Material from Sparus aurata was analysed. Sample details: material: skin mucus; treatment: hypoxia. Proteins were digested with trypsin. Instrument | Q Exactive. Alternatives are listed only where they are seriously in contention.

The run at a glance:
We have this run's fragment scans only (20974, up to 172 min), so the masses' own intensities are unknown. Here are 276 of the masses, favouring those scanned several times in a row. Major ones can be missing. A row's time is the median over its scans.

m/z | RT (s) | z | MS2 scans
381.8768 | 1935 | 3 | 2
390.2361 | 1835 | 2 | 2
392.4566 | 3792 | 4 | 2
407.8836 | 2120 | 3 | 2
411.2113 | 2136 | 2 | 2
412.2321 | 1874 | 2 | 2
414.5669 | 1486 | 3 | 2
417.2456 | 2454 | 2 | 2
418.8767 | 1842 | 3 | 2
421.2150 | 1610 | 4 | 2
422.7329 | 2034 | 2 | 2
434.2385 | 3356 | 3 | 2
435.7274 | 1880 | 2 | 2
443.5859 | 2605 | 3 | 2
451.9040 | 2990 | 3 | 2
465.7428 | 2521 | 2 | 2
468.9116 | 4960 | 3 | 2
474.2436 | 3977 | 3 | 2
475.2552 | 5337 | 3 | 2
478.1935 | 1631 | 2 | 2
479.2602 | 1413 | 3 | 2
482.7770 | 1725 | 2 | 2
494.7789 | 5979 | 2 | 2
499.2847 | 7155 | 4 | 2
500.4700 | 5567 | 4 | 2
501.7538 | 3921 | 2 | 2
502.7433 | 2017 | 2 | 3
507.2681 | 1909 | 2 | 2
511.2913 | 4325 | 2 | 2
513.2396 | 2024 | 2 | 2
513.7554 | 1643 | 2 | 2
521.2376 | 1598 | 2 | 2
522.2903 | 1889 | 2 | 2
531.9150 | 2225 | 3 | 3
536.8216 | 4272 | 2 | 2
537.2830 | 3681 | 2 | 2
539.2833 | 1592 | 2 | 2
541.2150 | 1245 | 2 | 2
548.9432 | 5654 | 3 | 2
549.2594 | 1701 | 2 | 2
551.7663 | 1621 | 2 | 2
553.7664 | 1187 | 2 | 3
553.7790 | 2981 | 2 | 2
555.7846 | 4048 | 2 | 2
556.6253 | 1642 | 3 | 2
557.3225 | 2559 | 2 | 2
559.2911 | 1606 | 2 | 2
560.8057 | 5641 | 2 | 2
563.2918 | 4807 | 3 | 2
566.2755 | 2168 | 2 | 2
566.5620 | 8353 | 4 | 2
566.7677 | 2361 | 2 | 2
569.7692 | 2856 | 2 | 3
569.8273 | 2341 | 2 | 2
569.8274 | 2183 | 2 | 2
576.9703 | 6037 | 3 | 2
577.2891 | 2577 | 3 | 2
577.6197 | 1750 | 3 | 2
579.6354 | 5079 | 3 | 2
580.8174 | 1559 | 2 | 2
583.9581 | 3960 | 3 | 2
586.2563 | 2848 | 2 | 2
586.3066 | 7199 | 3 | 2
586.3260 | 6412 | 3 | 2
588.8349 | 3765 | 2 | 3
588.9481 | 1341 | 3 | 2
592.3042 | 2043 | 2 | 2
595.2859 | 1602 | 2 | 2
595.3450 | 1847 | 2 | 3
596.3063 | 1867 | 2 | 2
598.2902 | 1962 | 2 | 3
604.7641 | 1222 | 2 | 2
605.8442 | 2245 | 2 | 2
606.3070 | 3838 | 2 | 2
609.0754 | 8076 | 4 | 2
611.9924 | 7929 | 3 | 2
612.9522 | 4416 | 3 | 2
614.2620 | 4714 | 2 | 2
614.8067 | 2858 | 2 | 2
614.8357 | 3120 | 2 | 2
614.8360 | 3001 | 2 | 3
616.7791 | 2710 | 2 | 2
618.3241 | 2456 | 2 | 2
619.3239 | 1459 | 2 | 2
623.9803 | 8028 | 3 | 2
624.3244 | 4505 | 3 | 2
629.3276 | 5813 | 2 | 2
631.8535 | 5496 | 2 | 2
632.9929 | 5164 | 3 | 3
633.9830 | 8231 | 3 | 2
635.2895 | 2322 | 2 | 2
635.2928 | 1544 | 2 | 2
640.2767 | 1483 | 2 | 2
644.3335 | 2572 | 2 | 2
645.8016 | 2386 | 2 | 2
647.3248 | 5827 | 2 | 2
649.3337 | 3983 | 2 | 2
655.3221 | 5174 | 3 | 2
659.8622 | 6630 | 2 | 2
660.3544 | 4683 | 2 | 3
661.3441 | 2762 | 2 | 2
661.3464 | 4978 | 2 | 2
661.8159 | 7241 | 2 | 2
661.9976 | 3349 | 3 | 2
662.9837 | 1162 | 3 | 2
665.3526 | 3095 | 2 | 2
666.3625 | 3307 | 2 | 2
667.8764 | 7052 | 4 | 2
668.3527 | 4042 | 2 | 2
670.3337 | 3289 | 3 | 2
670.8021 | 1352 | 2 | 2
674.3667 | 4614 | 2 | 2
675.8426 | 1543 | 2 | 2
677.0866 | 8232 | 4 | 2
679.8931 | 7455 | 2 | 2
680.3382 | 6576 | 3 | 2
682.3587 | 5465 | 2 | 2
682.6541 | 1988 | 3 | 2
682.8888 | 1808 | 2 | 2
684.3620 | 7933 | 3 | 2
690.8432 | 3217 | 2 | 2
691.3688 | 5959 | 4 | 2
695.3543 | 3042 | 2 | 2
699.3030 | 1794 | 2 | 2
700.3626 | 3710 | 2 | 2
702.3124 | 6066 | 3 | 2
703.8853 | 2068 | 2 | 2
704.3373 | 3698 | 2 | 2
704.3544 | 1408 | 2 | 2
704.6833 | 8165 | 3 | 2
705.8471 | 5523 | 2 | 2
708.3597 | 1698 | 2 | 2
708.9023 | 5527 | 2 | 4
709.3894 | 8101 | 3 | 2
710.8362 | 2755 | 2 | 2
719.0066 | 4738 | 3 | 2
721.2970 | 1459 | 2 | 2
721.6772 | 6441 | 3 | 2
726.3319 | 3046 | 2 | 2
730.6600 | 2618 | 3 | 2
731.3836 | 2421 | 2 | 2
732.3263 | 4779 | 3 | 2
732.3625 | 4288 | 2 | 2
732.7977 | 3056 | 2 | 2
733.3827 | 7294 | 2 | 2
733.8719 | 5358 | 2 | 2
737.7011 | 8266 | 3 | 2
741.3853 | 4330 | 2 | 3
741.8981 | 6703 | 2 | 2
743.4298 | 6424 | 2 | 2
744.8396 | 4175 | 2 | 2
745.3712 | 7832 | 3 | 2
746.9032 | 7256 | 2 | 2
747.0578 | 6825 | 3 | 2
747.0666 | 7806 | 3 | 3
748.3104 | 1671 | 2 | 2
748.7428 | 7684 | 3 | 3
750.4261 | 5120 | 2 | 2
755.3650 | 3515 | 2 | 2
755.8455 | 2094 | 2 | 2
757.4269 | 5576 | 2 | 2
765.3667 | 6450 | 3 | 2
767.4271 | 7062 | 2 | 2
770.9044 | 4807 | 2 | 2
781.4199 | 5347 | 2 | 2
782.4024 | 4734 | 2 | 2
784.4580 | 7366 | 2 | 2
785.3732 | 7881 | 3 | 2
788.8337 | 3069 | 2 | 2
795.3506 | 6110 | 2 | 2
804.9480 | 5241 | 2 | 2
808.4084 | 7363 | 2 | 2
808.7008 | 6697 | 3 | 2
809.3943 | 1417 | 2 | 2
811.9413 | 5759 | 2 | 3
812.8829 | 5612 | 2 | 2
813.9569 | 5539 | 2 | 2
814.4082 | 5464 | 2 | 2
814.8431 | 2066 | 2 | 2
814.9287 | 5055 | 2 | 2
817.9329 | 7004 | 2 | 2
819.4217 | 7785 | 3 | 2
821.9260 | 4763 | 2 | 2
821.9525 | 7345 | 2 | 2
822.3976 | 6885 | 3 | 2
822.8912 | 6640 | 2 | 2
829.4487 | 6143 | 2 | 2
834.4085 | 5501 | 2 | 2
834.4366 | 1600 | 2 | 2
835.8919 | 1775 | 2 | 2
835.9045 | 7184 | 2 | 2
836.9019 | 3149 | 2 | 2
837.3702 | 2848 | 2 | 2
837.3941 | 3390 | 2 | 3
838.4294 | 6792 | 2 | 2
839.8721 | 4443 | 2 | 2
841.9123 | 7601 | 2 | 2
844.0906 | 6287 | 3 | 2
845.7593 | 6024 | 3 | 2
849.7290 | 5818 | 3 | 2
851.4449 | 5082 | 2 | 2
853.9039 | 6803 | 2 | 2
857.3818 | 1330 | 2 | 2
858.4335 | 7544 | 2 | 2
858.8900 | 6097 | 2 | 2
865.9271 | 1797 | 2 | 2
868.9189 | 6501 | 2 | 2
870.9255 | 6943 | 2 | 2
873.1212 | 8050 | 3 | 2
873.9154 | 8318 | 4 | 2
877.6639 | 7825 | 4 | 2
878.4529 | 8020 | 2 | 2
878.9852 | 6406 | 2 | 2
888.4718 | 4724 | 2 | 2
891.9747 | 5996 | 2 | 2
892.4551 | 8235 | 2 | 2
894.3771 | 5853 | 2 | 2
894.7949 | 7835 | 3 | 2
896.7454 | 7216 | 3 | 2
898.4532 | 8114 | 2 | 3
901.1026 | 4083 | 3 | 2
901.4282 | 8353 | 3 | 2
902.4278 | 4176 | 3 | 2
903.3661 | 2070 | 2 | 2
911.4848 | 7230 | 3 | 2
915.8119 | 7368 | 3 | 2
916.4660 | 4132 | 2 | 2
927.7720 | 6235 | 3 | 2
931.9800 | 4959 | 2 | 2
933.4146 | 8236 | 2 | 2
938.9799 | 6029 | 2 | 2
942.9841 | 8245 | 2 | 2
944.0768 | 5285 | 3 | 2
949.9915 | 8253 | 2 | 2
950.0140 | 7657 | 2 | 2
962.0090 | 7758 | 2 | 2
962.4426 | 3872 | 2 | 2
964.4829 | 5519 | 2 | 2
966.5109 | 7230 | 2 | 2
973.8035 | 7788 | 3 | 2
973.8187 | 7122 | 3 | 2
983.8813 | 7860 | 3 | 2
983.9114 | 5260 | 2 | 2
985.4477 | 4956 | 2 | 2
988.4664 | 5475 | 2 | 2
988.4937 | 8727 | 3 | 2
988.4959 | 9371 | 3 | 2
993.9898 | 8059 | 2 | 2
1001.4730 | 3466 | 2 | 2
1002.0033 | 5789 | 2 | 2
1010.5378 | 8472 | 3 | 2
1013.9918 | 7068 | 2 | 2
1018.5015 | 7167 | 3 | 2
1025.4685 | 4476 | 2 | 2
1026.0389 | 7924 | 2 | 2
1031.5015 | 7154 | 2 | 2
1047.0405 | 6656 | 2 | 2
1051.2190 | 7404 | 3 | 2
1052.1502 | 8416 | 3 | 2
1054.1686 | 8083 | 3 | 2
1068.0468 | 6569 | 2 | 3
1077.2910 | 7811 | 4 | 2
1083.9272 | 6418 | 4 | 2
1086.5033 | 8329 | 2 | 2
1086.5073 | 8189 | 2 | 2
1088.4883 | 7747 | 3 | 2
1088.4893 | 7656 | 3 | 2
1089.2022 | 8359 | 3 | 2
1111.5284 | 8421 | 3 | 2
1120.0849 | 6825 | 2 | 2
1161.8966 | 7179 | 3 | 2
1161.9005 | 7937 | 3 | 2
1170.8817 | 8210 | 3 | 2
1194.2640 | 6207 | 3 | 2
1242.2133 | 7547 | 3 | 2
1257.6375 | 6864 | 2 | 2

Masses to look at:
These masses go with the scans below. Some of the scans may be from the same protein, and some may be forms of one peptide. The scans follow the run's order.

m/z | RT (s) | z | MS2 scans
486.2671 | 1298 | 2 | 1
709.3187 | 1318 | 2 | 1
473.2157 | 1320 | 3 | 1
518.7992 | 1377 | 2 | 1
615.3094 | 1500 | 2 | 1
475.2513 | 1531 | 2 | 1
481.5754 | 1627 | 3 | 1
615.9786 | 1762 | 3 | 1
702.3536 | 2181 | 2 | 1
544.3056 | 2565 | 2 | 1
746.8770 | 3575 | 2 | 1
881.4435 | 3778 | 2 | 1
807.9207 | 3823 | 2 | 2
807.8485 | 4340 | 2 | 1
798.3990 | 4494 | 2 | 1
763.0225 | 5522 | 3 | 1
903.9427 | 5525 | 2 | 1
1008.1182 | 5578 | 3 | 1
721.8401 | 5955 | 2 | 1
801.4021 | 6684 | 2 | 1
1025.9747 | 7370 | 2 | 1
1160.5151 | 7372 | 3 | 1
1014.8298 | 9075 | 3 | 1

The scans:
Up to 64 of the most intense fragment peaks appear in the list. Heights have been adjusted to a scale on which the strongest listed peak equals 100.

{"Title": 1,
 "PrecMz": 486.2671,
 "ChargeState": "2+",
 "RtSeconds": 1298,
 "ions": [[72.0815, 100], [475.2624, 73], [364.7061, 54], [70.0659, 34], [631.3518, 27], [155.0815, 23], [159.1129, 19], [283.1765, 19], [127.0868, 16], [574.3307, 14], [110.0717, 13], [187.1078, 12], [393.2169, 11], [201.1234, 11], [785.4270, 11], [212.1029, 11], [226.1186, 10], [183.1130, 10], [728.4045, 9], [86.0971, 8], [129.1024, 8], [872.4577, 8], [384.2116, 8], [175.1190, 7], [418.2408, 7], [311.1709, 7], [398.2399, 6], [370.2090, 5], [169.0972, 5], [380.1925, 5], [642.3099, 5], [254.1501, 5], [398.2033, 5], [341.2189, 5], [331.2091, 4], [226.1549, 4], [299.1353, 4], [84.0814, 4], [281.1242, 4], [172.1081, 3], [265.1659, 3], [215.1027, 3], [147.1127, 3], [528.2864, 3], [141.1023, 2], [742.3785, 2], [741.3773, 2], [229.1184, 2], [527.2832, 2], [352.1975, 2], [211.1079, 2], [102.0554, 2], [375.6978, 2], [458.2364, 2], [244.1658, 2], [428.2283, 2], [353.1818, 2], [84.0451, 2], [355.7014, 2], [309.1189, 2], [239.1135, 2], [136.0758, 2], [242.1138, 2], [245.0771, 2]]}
Peptide: VSGPGVGSGVR
Certainty: near certain
Fragment annotation: V immonium 72.0815, y(5) 475.2624, y(8)++ 364.7061, P immonium 70.0659, y(7) 631.3518, int GP 155.0815, a(2) 159.1129, int GP-CO 127.0868, y(6) 574.3307, b(2) 187.1078, y(9)++ 393.2169, y(9) 785.4270, int GPG 212.1029, b(3)-H2O 226.1186, y(8) 728.4045, y(10) 872.4577, y(9)-H2O++ 384.2116, y(1) 175.1190, y(4) 418.2408, int GPGV 311.1709, a(5) 370.2090, b(2)-H2O 169.0972, b(5)-H2O 380.1925, int PGV 254.1501, b(5) 398.2033, y(3) 331.2091, int SGPG 299.1353, y(5)-NH3 458.2364, y(8)-H2O++ 355.7014, int SGP 242.1138

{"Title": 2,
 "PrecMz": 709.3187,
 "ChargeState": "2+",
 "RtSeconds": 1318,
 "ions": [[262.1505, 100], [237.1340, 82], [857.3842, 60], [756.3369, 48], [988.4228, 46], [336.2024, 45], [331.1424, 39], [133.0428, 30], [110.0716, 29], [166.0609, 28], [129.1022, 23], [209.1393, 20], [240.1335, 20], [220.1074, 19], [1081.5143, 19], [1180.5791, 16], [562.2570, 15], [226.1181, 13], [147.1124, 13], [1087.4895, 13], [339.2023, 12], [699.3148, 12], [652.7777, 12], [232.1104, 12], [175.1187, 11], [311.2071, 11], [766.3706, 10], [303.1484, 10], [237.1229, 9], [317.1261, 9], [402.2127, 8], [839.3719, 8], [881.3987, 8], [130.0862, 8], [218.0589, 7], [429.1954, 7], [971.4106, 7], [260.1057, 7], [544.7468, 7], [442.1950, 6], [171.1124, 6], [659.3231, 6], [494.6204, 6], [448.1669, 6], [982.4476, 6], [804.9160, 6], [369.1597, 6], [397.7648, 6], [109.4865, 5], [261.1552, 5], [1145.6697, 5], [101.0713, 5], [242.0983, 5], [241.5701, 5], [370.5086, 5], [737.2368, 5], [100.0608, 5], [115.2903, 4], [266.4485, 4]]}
Peptide: IGC[Carbamidomethyl]VMTGHNADSR
Certainty: near certain
Fragment annotation: y(2) 262.1505, y(8) 857.3842, y(7) 756.3369, y(9) 988.4228, b(3) 331.1424, C(cam) immonium 133.0428, H immonium 110.0716, y(5) 562.2570, y(10) 1087.4895, y(6) 699.3148, y(12)++ 652.7777, int C[Carbamidomethyl]V-CO 232.1104, y(1) 175.1187, a(3) 303.1484, int GC[Carbamidomethyl]V 317.1261, y(8)-H2O 839.3719, int GC[Carbamidomethyl] 218.0589, y(8)++ 429.1954, int C[Carbamidomethyl]V 260.1057, b(2) 171.1124, int GC[Carbamidomethyl]VM 448.1669
Another precursor seems to contribute: VHVVTDKDDFNK/2 at m/z 708.86, with y(1) 147.1124, b(2) 237.1340, y(2) 261.1552, b(3) 336.2024, y(6) 766.3706, y(7) 881.3987, y(8) 982.4476, y(9) 1081.5143, y(10) 1180.5791

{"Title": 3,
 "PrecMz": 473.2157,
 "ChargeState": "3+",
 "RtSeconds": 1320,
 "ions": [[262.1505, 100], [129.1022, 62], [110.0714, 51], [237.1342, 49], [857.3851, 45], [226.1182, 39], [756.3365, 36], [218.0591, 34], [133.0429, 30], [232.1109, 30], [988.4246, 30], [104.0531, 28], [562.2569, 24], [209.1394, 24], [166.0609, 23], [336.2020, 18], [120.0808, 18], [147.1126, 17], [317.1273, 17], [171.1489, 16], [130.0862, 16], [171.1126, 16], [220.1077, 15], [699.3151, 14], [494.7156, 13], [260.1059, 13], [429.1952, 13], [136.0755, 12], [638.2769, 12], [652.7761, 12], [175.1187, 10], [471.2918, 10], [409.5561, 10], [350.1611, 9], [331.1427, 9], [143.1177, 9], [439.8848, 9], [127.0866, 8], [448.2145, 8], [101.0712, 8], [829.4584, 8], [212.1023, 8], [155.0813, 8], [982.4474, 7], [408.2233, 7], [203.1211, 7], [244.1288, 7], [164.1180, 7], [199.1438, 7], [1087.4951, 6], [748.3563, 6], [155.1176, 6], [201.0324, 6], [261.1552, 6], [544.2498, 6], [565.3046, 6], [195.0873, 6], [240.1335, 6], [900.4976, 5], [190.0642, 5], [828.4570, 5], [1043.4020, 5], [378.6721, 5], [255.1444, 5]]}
The same neutral mass as scan 2, at another charge and at about the same time. Shared peaks include that scan's y(5), y(6), y(7), y(8), y(8)++, y(9), y(10) and y(12)++.
Peptide: IGC[Carbamidomethyl]VMTGHNADSR
Certainty: near certain
Fragment annotation: y(2) 262.1505, H immonium 110.0714, y(8) 857.3851, y(7) 756.3365, int GC[Carbamidomethyl] 218.0591, C(cam) immonium 133.0429, int C[Carbamidomethyl]V-CO 232.1109, y(9) 988.4246, M immonium 104.0531, y(5) 562.2569, int GC[Carbamidomethyl]V 317.1273, b(2) 171.1126, y(6) 699.3151, y(9)++ 494.7156, int C[Carbamidomethyl]V 260.1059, y(8)++ 429.1952, y(12)++ 652.7761, y(1) 175.1187, y(6)++ 350.1611, b(3) 331.1427, a(2) 143.1177, y(4) 448.2145, y(10) 1087.4951, y(10)++ 544.2498, int GH 195.0873, int GC[Carbamidomethyl]-CO 190.0642, y(7)++ 378.6721
Another precursor seems to contribute: VHVVTDKDDFNK/3 at m/z 472.91, with y(1) 147.1126, b(2) 237.1342, y(2) 261.1552, b(3) 336.2020, y(3) 408.2233, y(5) 638.2769, y(8) 982.4474

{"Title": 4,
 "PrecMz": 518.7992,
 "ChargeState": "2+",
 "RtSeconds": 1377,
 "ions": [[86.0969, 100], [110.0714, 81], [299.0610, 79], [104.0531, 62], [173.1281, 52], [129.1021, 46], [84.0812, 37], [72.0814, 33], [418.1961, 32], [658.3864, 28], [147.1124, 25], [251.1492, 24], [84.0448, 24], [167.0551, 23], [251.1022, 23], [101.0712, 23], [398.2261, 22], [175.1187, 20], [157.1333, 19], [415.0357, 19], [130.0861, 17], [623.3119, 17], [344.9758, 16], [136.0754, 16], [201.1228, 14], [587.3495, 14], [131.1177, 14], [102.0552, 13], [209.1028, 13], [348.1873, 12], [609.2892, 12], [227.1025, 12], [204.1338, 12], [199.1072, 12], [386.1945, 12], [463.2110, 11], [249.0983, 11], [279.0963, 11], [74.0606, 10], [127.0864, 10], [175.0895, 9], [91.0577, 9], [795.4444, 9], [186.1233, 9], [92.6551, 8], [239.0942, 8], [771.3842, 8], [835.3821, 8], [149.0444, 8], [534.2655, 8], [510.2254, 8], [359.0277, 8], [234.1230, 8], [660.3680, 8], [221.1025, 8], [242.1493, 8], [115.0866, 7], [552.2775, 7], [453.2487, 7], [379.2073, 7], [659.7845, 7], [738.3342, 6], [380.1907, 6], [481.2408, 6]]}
Peptide: LQHAAELVR
Certainty: very likely
Fragment annotation: L/I immonium 86.0969, H immonium 110.0714, V immonium 72.0814, y(6) 658.3864, E-H2O immonium 84.0448, Q immonium 101.0712, y(7)++ 398.2261, y(1) 175.1187, y(5) 587.3495, E immonium 102.0552, y(7) 795.4444, b(2) 242.1493, y(8)-H2O++ 453.2487, b(3) 379.2073

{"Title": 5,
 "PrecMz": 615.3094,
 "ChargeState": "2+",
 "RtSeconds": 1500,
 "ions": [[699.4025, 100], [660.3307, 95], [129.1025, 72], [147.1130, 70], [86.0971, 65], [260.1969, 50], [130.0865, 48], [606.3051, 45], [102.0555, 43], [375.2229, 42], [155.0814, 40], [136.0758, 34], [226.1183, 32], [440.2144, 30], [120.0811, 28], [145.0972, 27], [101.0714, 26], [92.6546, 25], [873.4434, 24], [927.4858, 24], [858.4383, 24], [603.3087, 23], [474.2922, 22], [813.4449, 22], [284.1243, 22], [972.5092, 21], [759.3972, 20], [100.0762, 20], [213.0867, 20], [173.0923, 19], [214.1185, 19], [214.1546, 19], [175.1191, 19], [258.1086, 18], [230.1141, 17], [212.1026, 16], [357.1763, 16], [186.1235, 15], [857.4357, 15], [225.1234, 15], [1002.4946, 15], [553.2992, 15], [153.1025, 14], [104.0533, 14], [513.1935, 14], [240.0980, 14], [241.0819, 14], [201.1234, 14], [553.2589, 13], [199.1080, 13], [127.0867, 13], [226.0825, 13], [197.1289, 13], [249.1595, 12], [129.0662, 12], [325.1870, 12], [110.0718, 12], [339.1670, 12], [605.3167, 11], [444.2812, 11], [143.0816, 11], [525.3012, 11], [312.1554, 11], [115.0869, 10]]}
Peptide: QEVNVGPETTR
Certainty: near certain
Fragment annotation: y(6) 660.3307, precursor-H2O++ 606.3051, E immonium 102.0555, a(1) 101.0714, y(8) 873.4434, y(5) 603.3087, int GPE 284.1243, y(9) 972.5092, y(7) 759.3972, y(1) 175.1191, b(2) 258.1086, a(2) 230.1141, b(3) 357.1763, b(2)-H2O 240.0980, b(2)-NH3 241.0819, b(5)-NH3 553.2589, b(3)-H2O 339.1670

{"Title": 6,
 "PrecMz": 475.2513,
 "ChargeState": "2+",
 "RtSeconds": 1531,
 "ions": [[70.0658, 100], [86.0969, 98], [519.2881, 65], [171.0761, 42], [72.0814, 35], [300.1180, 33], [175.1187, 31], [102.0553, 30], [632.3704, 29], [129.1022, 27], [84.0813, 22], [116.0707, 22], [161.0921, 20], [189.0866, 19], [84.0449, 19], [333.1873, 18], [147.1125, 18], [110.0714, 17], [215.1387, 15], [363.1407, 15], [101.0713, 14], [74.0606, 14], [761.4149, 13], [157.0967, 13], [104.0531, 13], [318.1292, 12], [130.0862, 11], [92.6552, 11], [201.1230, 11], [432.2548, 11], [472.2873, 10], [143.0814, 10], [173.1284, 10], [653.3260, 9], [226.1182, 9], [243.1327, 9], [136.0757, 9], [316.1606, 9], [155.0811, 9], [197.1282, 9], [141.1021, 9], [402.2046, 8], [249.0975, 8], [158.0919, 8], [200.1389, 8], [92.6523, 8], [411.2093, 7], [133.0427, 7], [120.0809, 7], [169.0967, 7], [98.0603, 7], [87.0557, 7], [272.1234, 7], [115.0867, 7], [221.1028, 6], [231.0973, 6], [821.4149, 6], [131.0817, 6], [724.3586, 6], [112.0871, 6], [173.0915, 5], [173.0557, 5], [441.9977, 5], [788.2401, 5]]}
Peptide: STEISVTGR
Certainty: near certain
Fragment annotation: L/I immonium 86.0969, y(5) 519.2881, b(2)-H2O 171.0761, V immonium 72.0814, b(3)-H2O 300.1180, y(1) 175.1187, E immonium 102.0553, y(6) 632.3704, a(2) 161.0921, b(2) 189.0866, E-H2O immonium 84.0449, y(3) 333.1873, int EI-CO 215.1387, T immonium 74.0606, y(7) 761.4149, b(3) 318.1292, int IS 201.1230, y(4) 432.2548, int IS-CO 173.1284, int EI 243.1327, y(3)-NH3 316.1606, y(1)-NH3 158.0919, int TE 231.0973, R-NH3 immonium 112.0871

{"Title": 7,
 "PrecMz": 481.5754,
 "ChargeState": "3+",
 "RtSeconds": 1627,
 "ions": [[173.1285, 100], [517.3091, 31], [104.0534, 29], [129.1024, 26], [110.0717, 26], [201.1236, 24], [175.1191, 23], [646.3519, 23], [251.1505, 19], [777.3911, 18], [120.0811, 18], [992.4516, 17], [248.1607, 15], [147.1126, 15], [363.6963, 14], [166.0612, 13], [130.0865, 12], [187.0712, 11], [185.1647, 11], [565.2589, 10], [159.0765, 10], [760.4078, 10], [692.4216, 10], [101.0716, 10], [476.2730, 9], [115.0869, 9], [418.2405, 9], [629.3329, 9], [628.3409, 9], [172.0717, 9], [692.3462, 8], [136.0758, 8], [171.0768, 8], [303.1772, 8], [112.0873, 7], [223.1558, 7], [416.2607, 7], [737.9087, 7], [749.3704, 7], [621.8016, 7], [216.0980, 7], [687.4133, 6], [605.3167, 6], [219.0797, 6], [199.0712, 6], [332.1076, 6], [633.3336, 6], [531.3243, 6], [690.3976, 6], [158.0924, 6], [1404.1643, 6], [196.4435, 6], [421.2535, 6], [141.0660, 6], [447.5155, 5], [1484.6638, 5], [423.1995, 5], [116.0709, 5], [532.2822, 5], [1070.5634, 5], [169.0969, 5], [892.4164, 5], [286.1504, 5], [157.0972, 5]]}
Peptide: SIIHGDQSEDITK
Certainty: near certain
Fragment annotation: a(2) 173.1285, y(1)-H2O 129.1024, H immonium 110.0717, b(2) 201.1236, y(9) 992.4516, y(2) 248.1607, y(1) 147.1126, y(1)-NH3 130.0865, y(10)++ 565.2589, Q immonium 101.0716, y(4) 476.2730, y(6) 692.3462, y(11)++ 621.8016, y(5) 605.3167, int SED 332.1076, int IIHG 421.2535, int IHGD 423.1995, y(2)-NH3++ 116.0709

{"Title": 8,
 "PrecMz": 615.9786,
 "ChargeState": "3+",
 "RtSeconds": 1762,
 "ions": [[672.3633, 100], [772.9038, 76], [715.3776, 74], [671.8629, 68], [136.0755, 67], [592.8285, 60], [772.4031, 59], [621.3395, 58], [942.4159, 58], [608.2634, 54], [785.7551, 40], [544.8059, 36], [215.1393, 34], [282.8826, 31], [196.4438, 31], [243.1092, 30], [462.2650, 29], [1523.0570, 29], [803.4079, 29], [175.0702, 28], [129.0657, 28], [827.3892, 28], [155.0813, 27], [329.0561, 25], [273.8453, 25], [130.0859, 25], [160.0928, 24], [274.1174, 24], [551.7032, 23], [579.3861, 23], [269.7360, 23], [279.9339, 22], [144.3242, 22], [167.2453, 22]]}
Peptide: SSQNSTGPPAASRPVFSR
Certainty: very likely
Fragment annotation: y(13)++ isotope 672.3633, y(15)++ isotope 772.9038, y(14)++ 715.3776, y(13)++ 671.8629, y(11)++ 592.8285, y(15)++ 772.4031, y(12)++ 621.3395, b(2) 175.0702

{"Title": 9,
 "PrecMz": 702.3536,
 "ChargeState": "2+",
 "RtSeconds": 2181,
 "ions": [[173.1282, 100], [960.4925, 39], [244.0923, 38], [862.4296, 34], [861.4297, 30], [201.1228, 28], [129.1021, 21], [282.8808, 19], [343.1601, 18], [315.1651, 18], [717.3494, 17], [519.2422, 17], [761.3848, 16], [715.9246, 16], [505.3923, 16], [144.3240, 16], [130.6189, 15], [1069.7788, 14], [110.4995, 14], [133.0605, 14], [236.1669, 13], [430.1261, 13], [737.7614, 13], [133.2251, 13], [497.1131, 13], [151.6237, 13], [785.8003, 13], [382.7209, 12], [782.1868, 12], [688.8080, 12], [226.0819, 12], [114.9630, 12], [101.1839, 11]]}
Peptide: SINEVTIQEDQK
Certainty: very likely
Fragment annotation: a(2) 173.1282, y(8) 960.4925, y(7) 861.4297, b(2) 201.1228, y(1)-H2O 129.1021, int NEV 343.1601, b(3) 315.1651, y(4) 519.2422

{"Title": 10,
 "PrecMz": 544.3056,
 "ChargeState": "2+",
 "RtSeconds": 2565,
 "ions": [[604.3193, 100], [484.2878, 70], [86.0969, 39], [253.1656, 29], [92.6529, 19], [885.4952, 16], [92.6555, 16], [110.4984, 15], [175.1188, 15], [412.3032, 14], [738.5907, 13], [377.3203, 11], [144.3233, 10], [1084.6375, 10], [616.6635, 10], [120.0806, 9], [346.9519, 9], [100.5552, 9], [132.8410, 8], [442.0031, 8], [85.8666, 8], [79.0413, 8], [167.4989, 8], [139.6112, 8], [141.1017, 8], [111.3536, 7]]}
Peptide: not identified

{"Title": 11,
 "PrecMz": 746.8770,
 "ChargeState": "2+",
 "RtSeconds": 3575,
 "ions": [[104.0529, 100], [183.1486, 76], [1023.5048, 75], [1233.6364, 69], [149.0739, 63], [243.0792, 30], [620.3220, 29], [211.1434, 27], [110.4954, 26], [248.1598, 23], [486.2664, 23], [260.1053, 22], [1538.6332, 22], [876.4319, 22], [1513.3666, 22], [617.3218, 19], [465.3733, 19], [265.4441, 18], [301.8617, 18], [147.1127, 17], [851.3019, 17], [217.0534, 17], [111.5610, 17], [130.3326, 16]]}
Peptide: MQPIFQQAATETK
Certainty: near certain
Fragment annotation: M immonium 104.0529, int PI-CO 183.1486, y(9) 1023.5048, y(11) 1233.6364, b(2)-NH3 243.0792, y(6) 620.3220, int PI 211.1434, y(2) 248.1598, int QPIF 486.2664, b(2) 260.1053, y(8) 876.4319, y(1) 147.1127

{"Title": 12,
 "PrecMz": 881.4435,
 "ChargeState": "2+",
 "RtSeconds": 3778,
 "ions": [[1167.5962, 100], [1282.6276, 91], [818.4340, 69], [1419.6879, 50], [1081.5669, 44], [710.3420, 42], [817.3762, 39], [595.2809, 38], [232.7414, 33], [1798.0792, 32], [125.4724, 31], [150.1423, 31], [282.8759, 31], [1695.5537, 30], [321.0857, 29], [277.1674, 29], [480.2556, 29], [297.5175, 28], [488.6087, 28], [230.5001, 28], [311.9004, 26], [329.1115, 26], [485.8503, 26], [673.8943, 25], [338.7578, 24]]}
Peptide: LASAHDSYVEISSNLR
Certainty: very likely
Fragment annotation: y(10) 1167.5962, y(11) 1282.6276, y(7) 818.4340, y(12) 1419.6879, y(12)++ 710.3420, b(6) 595.2809, b(5) 480.2556

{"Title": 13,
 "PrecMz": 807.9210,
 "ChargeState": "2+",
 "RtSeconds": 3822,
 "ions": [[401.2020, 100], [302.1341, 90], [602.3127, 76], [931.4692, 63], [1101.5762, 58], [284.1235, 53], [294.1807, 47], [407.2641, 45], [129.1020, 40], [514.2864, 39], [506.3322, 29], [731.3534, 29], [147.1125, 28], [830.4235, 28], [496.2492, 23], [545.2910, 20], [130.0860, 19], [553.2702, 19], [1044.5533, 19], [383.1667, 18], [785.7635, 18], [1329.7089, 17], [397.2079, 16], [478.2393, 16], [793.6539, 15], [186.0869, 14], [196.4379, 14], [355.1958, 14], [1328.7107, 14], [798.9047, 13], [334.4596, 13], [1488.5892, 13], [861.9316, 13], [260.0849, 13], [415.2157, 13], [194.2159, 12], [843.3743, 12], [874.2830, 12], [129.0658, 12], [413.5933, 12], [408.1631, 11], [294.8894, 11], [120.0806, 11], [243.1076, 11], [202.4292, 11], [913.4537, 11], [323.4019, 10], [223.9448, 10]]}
Peptide: GAGTGGLGLTVEGPTEAK
Certainty: near certain
Fragment annotation: int TEA 302.1341, y(6) 602.3127, y(9) 931.4692, y(11) 1101.5762, int EGP 284.1235, y(1)-H2O 129.1020, y(7) 731.3534, y(1) 147.1125, y(8) 830.4235, b(7)-H2O 496.2492, y(5) 545.2910, y(1)-NH3 130.0860, b(8)-H2O 553.2702, y(10) 1044.5533, b(6)-H2O 383.1667, y(14) isotope 1329.7089, b(3) 186.0869, y(14) 1328.7107, b(2) 129.0658, y(9)-H2O 913.4537

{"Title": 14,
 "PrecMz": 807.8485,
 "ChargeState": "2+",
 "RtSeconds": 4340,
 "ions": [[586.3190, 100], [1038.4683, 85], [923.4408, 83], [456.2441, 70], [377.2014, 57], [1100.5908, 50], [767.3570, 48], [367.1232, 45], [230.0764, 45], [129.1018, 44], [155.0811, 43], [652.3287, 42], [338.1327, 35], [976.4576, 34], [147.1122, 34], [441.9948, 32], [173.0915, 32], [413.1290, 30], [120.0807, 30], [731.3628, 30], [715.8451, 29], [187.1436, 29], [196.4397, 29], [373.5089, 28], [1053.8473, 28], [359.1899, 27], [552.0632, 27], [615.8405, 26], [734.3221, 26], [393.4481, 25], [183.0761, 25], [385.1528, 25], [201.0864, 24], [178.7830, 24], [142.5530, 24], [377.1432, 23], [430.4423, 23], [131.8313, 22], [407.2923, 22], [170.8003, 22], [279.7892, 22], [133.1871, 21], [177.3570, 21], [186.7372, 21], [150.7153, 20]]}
Peptide: EADNFDGVDFQTEK
Certainty: near certain
Fragment annotation: y(9) 1038.4683, y(8) 923.4408, y(3) 377.2014, y(6) 767.3570, y(1)-H2O 129.1018, y(5) 652.3287, y(1) 147.1122, a(2) 173.0915, b(4)-NH3 413.1290, F immonium 120.0807, y(3)-H2O 359.1899, y(13)-H2O++ 734.3221, b(2)-H2O 183.0761, b(2) 201.0864, int DNF 377.1432

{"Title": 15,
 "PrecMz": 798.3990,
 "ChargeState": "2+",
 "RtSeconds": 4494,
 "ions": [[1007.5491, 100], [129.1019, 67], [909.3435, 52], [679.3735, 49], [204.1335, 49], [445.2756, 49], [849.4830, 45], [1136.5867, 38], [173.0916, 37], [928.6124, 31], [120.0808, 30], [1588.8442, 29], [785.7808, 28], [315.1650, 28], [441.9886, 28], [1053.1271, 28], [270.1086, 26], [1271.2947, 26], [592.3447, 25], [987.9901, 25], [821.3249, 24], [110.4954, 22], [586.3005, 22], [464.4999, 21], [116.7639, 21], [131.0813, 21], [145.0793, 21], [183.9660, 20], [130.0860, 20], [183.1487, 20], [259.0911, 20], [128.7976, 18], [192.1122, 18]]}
Peptide: ATGTEEGTGISFLQGK
Certainty: near certain
Fragment annotation: y(10) 1007.5491, y(1)-H2O 129.1019, y(6) 679.3735, y(2) 204.1335, y(4) 445.2756, y(8) 849.4830, y(11) 1136.5867, b(2) 173.0916, F immonium 120.0808, y(3)-NH3 315.1650, y(5) 592.3447, y(1)-NH3 130.0860, int EE 259.0911

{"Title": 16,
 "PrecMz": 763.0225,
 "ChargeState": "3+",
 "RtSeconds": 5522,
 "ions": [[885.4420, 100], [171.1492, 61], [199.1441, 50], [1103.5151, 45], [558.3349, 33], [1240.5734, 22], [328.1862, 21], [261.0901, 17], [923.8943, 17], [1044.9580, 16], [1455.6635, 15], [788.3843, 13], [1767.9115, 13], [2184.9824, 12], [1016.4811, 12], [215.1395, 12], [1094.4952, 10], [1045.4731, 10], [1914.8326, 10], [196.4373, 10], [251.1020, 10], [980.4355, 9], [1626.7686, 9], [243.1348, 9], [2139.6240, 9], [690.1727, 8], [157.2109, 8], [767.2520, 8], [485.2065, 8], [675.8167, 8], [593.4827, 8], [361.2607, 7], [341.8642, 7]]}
Peptide: VVELMEMSQHSMPDDALQAR
Certainty: near certain
Fragment annotation: y(8) 885.4420, a(2) 171.1492, b(2) 199.1441, y(10) 1103.5151, y(5) 558.3349, y(11) 1240.5734, b(3) 328.1862, int ME 261.0901, y(16)++ 923.8943, y(18)++ 1044.9580, y(13) 1455.6635, y(7) 788.3843, y(9) 1016.4811, int EL-CO 215.1395, y(19)++ 1094.4952, y(17)++ 980.4355, int EL 243.1348, y(12)-H2O++ 675.8167

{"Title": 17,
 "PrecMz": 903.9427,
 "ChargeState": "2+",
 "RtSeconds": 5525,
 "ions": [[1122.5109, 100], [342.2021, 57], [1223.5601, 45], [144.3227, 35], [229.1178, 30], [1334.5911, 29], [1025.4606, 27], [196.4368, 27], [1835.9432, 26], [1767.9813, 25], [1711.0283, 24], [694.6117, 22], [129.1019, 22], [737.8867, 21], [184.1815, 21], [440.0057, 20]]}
Peptide: LDLIETPESAVC[Carbamidomethyl]SSASK
Certainty: very likely
Fragment annotation: y(11) 1122.5109, b(3) 342.2021, y(12) 1223.5601, b(2) 229.1178, y(13)-H2O 1334.5911, y(10) 1025.4606, y(1)-H2O 129.1019

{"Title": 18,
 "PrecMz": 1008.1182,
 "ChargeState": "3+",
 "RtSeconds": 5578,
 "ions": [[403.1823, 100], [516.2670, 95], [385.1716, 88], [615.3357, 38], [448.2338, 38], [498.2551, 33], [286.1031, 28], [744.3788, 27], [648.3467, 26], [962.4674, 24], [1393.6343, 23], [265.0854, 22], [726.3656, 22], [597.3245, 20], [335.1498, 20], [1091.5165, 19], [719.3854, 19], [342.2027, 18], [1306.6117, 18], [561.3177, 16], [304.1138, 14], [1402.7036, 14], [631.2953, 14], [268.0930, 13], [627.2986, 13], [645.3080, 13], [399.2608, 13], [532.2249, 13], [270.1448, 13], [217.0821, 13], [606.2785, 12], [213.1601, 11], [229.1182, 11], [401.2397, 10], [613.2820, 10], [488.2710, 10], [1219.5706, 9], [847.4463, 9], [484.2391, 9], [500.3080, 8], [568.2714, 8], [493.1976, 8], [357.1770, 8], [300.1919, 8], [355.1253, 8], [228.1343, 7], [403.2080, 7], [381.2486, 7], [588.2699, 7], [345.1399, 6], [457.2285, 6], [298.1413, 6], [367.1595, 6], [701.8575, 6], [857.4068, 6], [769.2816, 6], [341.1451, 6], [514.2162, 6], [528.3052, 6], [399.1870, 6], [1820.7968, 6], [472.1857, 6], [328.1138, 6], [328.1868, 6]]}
Peptide: NLPNEMANETAESEVSSQEDQASIIC[Carbamidomethyl]R
Certainty: near certain
Fragment annotation: int SEVS 403.1823, y(3) 448.2338, y(5) 648.3467, y(8) 962.4674, y(12) 1393.6343, y(2) 335.1498, y(9) 1091.5165, y(6) 719.3854, y(11) 1306.6117, y(4) 561.3177, y(10) 1219.5706, y(7) 847.4463, b(5) 568.2714, b(2) 228.1343, int NET 345.1399, int PNE 341.1451, y(16)-NH3 1820.7968, int PNEM 472.1857

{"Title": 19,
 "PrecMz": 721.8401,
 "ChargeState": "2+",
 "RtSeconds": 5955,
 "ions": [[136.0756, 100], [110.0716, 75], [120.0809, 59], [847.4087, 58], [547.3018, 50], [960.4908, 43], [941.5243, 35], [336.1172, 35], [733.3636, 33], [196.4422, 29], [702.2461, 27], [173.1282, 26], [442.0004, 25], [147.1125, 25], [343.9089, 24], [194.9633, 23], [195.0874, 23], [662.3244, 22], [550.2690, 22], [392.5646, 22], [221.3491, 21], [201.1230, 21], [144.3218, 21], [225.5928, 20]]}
Peptide: FGYDINADVLC[Carbamidomethyl]R
Certainty: very likely
Fragment annotation: Y immonium 136.0756, F immonium 120.0809, y(7) 847.4087, y(4) 547.3018, y(8) 960.4908, int GYD 336.1172, y(6) 733.3636, y(5) 662.3244

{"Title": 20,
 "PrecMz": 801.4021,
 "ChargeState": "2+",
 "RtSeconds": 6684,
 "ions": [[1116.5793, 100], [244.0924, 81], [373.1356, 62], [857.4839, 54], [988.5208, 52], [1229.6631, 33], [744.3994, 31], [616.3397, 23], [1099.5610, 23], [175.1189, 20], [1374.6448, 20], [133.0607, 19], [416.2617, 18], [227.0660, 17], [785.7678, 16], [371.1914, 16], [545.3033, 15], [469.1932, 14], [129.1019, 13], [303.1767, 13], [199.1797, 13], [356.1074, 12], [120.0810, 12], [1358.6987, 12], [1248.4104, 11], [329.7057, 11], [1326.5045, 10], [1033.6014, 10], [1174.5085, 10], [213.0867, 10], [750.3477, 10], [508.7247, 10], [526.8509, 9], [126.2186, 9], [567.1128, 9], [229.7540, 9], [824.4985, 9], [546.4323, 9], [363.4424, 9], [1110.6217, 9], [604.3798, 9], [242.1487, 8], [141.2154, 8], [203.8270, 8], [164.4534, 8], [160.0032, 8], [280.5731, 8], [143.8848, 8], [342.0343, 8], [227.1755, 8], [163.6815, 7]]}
Peptide: DQEIQMLQAELGAR
Certainty: near certain
Fragment annotation: y(10) 1116.5793, b(2) 244.0924, b(3) 373.1356, y(8) 857.4839, y(9) 988.5208, y(11) 1229.6631, y(7) 744.3994, y(6) 616.3397, y(10)-NH3 1099.5610, y(1) 175.1189, y(4) 416.2617, b(2)-NH3 227.0660, int QEI 371.1914, y(5) 545.3033, b(4)-NH3 469.1932, y(3) 303.1767, b(3)-NH3 356.1074, y(12) 1358.6987, int IQ 242.1487

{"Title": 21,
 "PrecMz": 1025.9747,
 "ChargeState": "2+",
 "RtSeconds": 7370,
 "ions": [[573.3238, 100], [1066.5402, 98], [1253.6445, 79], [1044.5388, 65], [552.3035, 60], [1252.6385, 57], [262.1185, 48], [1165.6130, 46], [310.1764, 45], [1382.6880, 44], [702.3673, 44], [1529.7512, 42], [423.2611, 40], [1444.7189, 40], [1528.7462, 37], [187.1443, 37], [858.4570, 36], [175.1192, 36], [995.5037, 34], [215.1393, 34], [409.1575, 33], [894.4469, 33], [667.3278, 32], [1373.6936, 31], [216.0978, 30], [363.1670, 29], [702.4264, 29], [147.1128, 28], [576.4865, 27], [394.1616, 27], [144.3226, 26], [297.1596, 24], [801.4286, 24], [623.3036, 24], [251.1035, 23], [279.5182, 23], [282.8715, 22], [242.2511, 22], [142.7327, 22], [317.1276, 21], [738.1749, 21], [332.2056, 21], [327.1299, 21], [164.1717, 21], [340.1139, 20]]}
Peptide: FNTC[Carbamidomethyl]FESVATNIDEIYK
Certainty: near certain
Fragment annotation: y(9) 1066.5402, y(11) isotope 1253.6445, y(4) 552.3035, y(11) 1252.6385, b(2) 262.1185, y(10) 1165.6130, y(2) 310.1764, y(13) isotope 1529.7512, y(3) 423.2611, y(13) 1528.7462, y(8) 995.5037, y(7) 894.4469, y(5) 667.3278, b(3) 363.1670, y(1) 147.1128

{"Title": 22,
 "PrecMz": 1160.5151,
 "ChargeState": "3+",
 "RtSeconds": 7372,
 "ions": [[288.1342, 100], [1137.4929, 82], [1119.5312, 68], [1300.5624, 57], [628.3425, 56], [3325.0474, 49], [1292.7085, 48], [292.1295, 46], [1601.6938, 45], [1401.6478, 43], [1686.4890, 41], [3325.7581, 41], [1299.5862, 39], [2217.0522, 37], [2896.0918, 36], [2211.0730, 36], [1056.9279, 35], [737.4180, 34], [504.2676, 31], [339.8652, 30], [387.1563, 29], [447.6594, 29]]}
Peptide: TWIEYWPTEPEC[Carbamidomethyl]ETDIYKPTC[Carbamidomethyl]SGMEEVK at M+1
Certainty: toss-up
Fragment annotation: b(2) 288.1342, y(10) 1137.4929, y(22)++ 1300.5624, y(4) 504.2676

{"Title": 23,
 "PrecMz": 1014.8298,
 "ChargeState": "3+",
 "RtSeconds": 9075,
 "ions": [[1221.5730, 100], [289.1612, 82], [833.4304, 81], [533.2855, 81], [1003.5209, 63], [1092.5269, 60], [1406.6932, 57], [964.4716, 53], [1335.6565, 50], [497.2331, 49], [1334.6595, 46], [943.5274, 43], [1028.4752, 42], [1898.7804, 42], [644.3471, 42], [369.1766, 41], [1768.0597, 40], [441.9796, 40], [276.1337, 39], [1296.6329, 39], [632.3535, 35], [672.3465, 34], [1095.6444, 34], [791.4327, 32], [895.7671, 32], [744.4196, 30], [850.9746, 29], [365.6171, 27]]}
Peptide: GFAFVEYDVPEAAQLALEQMNSVMLGGR
Certainty: very likely
Fragment annotation: y(11) 1221.5730, y(3) 289.1612, y(8) 833.4304, y(5) 533.2855, y(10) 1092.5269, y(9) 964.4716, y(12) isotope 1335.6565, int PEAAQ 497.2331, y(12) 1334.6595, b(9) 1028.4752, int PEAA 369.1766, b(3) 276.1337, y(6) 632.3535

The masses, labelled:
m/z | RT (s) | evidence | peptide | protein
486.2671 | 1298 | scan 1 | VSGPGVGSGVR | FLNB
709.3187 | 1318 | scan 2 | IGC[Carbamidomethyl]VMTGHNADSR | Proteasome subunit alpha type (A0A671UPK0)
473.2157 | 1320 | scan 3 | IGC[Carbamidomethyl]VMTGHNADSR | Proteasome subunit alpha type (A0A671UPK0)
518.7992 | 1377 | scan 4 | LQHAAELVR | pdcd6ip
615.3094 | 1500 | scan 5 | QEVNVGPETTR | Complement C3-like (A0A671YCL8)
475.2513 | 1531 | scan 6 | STEISVTGR | Complement C3-like (A0A671YCL8)
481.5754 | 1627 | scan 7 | SIIHGDQSEDITK | crybg1a
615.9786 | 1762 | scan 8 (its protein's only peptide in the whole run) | SSQNSTGPPAASRPVFSR | pitpnc1b (rests on one peptide)
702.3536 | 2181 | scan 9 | SINEVTIQEDQK | crybg1a
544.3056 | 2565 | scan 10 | unassigned | -
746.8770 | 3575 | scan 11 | MQPIFQQAATETK | PDIA5
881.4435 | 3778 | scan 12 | LASAHDSYVEISSNLR | pdcd6ip
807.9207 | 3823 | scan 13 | GAGTGGLGLTVEGPTEAK | FLNB
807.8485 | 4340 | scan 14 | EADNFDGVDFQTEK | sh3d21
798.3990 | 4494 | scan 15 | ATGTEEGTGISFLQGK | Alpha-2-macroglobulin domain-containing protein (A0A671V1M2)
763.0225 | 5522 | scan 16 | VVELMEMSQHSMPDDALQAR | KTN1
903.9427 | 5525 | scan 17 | LDLIETPESAVC[Carbamidomethyl]SSASK | Complement C3-like (A0A671YCL8)
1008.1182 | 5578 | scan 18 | NLPNEMANETAESEVSSQEDQASIIC[Carbamidomethyl]R | crybg1a
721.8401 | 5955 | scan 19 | FGYDINADVLC[Carbamidomethyl]R | Proteasome subunit alpha type (A0A671UPK0)
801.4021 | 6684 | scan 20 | DQEIQMLQAELGAR | KTN1
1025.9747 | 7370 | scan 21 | FNTC[Carbamidomethyl]FESVATNIDEIYK | SMC1A
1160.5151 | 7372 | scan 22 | TWIEYWPTEPEC[Carbamidomethyl]ETDIYKPTC[Carbamidomethyl]SGMEEVK at M+1 (uncertain) | Complement C3-like (A0A671YCL8), if the peptide is right
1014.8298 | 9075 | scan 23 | GFAFVEYDVPEAAQLALEQMNSVMLGGR | PUF60

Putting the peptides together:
- Scans 1 and 13: 2 peptides of Filamin B (FLNB, A0A671XU40). These scans cover residues 1061-1078 and 1423-1433 of its 2605 residues.
- Scans 2, 3 and 19: 2 peptides of Proteasome subunit alpha type (LOC115597562, A0A671UPK0). These scans cover residues 76-88 and 105-116 of its 246 residues.
- Scans 4 and 12: 2 peptides of Programmed cell death 6-interacting protein (pdcd6ip, A0A671U1Q6). These scans cover residues 276-284 and 655-670 of its 935 residues.
- Scans 5, 6 and 17: 3 peptides of Complement C3-like (LOC115576905, A0A671YCL8). These scans cover residues 857-873, 879-889 and 971-979 of its 1658 residues. Scan 22 may belong here too.
- Scans 7, 9 and 18: 3 peptides of Crystallin beta-gamma domain containing 1a (crybg1a, A0A671W128). These scans cover residues 491-517, 582-593 and 1514-1526 of its 2667 residues.
- Scans 16 and 20: 2 peptides of Kinectin 1 (KTN1, A0A671USY5). These scans cover residues 604-623 and 866-879 of its 1242 residues.